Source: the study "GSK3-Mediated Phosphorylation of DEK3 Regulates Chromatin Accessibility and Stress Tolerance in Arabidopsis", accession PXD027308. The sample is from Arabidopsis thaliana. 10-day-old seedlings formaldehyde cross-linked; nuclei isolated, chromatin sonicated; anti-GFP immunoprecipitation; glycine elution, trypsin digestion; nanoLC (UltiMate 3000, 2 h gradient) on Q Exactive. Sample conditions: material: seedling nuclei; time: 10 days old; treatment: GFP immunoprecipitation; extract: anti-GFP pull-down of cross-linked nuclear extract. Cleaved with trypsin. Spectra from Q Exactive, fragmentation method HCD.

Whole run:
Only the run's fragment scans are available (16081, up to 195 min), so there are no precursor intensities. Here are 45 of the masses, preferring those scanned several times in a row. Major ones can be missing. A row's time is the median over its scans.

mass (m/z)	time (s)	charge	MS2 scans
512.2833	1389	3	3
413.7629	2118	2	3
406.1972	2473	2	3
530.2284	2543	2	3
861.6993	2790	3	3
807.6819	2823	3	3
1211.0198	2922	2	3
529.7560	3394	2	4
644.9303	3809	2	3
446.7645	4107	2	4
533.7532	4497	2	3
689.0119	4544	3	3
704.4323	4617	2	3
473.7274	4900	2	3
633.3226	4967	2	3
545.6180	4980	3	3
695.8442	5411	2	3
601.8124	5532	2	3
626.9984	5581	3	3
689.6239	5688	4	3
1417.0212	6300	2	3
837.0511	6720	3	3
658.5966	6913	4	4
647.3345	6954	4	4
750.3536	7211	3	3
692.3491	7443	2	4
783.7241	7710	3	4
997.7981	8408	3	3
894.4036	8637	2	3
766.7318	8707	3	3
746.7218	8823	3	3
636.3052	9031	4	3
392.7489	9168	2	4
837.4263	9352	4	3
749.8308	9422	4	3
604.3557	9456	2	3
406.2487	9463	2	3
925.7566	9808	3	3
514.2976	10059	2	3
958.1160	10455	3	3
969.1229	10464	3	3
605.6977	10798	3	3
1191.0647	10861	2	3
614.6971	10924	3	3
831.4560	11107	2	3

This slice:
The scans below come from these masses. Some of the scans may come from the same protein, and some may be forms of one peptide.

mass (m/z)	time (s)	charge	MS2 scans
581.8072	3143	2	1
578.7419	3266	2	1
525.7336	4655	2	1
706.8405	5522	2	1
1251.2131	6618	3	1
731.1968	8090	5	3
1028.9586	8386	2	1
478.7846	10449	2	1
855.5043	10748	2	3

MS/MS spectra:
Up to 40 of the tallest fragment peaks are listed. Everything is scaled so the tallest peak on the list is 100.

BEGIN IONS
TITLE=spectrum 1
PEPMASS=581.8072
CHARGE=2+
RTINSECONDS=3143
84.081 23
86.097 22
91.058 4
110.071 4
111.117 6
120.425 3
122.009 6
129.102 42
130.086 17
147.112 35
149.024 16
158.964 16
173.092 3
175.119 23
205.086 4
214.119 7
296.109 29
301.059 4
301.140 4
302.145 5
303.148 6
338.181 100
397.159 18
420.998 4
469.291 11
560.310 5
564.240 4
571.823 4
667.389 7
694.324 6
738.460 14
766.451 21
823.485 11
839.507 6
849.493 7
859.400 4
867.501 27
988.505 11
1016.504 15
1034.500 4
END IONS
Matched peaks: 84.081 imm(K-NH3) | 129.102 y1-H2O | 130.086 y1-NH3 | 147.112 y1 | 214.119 b3 | 296.109 y2 | 397.159 y3 | 469.291 b5 | 667.389 b7 | 694.324 y6 | 738.460 a8 | 766.451 b8 | 839.507 a9 | 849.493 b9-H2O | 867.501 b9 | 988.505 a10 | 1016.504 b10
Best hit: GGVVRPTVTC[+45.9877]K
Chance of being right: 90%
Protein: Glycine-rich protein (C24_LOCUS18769, A0A5S9XUH5)

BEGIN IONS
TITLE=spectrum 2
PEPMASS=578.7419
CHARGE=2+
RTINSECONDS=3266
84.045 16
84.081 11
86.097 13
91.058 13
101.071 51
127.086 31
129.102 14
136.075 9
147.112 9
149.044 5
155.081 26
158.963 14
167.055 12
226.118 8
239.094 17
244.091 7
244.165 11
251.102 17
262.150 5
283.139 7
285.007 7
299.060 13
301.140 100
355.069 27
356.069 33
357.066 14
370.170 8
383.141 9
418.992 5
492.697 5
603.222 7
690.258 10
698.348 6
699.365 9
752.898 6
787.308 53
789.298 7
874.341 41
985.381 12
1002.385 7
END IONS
Matched peaks: 84.045 imm(Q-NH3) | 84.081 imm(K-NH3) | 101.071 imm(Q) | 127.086 a2 | 129.102 y1-H2O | 136.075 imm(Y) | 147.112 y1 | 155.081 b2 | 283.139 b3 | 370.170 b4 | 383.141 y3 | 492.697 y9-H2O^2 | 603.222 y5 | 690.258 y6 | 787.308 y7 | 874.341 y8 | 985.381 y9-NH3
Best hit: GPQSPSGYSC[+45.9877]K
Chance of being right: 90%
Protein: Germin-like protein subfamily 3 member 3 (GER3, P94072)

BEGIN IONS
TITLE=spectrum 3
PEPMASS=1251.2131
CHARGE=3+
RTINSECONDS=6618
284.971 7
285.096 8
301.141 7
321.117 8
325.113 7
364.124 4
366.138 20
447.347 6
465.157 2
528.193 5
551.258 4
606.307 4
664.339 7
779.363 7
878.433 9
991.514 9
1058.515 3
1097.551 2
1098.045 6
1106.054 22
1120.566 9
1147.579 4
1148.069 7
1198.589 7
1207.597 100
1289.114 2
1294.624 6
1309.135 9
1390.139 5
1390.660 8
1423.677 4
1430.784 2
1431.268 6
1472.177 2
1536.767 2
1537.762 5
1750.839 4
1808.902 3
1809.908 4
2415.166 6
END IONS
Matched peaks: nothing assigned
Best hit: unidentified

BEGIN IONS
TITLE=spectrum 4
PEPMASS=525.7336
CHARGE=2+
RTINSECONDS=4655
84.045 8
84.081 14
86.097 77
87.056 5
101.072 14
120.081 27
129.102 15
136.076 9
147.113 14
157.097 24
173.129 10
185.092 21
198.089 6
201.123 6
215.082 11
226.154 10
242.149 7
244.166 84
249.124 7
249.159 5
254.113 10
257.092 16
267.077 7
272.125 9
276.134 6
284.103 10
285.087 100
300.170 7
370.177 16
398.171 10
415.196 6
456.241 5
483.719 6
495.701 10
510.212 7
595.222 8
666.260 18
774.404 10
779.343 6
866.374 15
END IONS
Matched peaks: 84.081 imm(K-NH3) | 86.097 imm(L/I) | 129.102 y1-H2O | 147.113 y1 | 157.097 a2 | 173.129 SL-CO internal | 185.092 b2 | 201.123 SL internal | 226.154 y2-H2O | 244.166 y2 | 254.113 b3-H2O | 272.125 b3 | 456.241 b5 | 595.222 y5 | 666.260 y6 | 779.343 y7 | 866.374 y8
Best hit: SPSLASC[+45.9877]DPK
Chance of being right: 90%
Protein: EP1-like glycoprotein 3 (At1g78850, Q9ZVA4)

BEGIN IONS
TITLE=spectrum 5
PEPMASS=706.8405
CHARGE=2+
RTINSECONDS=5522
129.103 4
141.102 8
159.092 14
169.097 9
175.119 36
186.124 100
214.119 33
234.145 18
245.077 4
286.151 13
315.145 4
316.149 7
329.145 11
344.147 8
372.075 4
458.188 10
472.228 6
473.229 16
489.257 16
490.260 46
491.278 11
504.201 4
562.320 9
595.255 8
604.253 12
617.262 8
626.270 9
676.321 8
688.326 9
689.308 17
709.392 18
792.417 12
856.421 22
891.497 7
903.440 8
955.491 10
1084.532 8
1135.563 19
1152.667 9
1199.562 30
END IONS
Matched peaks: 129.103 y1-H2O | 186.124 a2 | 214.119 b2 | 234.145 y2 | 245.077 DE internal | 329.145 b3 | 344.147 VDE internal | 458.188 b4 | 491.278 y5 | 562.320 y6 | 709.392 y7 | 792.417 y8-CH4SO | 856.421 y8 | 891.497 y9-CH4SO | 955.491 y9 | 1084.532 y10 | 1135.563 y11-CH4SO | 1199.562 y11
Best hit: NVDEVM[Oxidation]FASAVSK
Chance of being right: 99%
Protein: hypothetical protein (AT9943_LOCUS1634, A0A7G2DUB1)

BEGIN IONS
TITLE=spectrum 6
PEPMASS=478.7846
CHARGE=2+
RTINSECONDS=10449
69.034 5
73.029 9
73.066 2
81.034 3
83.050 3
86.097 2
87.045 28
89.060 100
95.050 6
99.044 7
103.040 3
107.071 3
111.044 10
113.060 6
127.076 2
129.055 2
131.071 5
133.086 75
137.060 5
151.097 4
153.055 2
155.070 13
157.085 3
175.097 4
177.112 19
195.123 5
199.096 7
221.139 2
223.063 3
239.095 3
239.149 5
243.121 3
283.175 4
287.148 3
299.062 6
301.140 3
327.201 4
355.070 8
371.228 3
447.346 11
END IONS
Matched peaks: nothing assigned
Best hit: unidentified

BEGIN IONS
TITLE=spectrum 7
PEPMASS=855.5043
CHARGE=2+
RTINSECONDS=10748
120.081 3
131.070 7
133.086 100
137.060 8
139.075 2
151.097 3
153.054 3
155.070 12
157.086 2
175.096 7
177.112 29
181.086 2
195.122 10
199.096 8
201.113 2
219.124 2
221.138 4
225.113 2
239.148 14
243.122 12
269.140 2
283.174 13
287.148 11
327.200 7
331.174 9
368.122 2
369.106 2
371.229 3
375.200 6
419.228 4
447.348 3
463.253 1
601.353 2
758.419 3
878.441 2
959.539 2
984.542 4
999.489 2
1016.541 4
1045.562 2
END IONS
Matched peaks: nothing assigned
Best hit: unassigned

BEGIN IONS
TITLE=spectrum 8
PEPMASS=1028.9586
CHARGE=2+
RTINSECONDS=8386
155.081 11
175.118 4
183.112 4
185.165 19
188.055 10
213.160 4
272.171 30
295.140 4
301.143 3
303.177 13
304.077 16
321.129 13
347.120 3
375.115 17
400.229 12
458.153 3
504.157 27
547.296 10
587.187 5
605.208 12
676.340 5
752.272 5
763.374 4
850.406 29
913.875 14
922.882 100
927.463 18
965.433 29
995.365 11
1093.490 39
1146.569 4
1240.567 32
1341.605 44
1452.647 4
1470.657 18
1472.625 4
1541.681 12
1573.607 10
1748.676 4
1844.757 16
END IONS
Matched peaks: 155.081 PG internal | 175.118 y1 | 185.165 a2 | 213.160 b2 | 272.171 y2 | 304.077 PGC[+45.9877] internal | 375.115 PGC[+45.9877]A internal | 400.229 y3 | 504.157 PGC[+45.9877]AE internal | 547.296 y4 | 605.208 PGC[+45.9877]AET internal | 676.340 y5 | 763.374 y6 | 850.406 y7 | 913.875 y16-H2O^2 | 922.882 y16^2 | 965.433 y8 | 1093.490 y9 | 1240.567 y10 | 1341.605 y11 | 1452.647 y12-H2O | 1470.657 y12 | 1541.681 y13 | 1844.757 y16
Best hit: VIPGC[+45.9877]AETFQDSSEFQPR
Chance of being right: 90%
Protein: 12S seed storage protein CRA1 (CRA1, P15455)

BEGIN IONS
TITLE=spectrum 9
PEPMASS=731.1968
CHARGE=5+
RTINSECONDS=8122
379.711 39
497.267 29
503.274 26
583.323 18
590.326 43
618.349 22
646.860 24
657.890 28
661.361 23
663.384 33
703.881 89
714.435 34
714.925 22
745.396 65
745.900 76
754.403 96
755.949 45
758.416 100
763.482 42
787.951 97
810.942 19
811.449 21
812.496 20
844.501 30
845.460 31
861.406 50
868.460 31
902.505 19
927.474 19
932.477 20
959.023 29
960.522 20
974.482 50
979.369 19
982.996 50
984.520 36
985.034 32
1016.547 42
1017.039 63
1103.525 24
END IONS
Matched peaks: nothing assigned
Best hit: no confident match

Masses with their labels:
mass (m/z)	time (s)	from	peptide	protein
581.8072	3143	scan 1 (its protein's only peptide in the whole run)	GGVVRPTVTC[+45.9877]K	Glycine-rich protein (A0A5S9XUH5) (rests on one peptide)
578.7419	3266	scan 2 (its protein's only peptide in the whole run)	GPQSPSGYSC[+45.9877]K	GER3 (rests on one peptide)
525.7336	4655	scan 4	SPSLASC[+45.9877]DPK	At1g78850
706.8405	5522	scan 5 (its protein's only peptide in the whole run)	NVDEVM[Oxidation]FASAVSK	hypothetical protein (A0A7G2DUB1) (rests on one peptide)
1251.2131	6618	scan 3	unassigned	-
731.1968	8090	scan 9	unassigned	-
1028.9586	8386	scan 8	VIPGC[+45.9877]AETFQDSSEFQPR	CRA1
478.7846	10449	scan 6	unassigned	-
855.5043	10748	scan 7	unassigned	-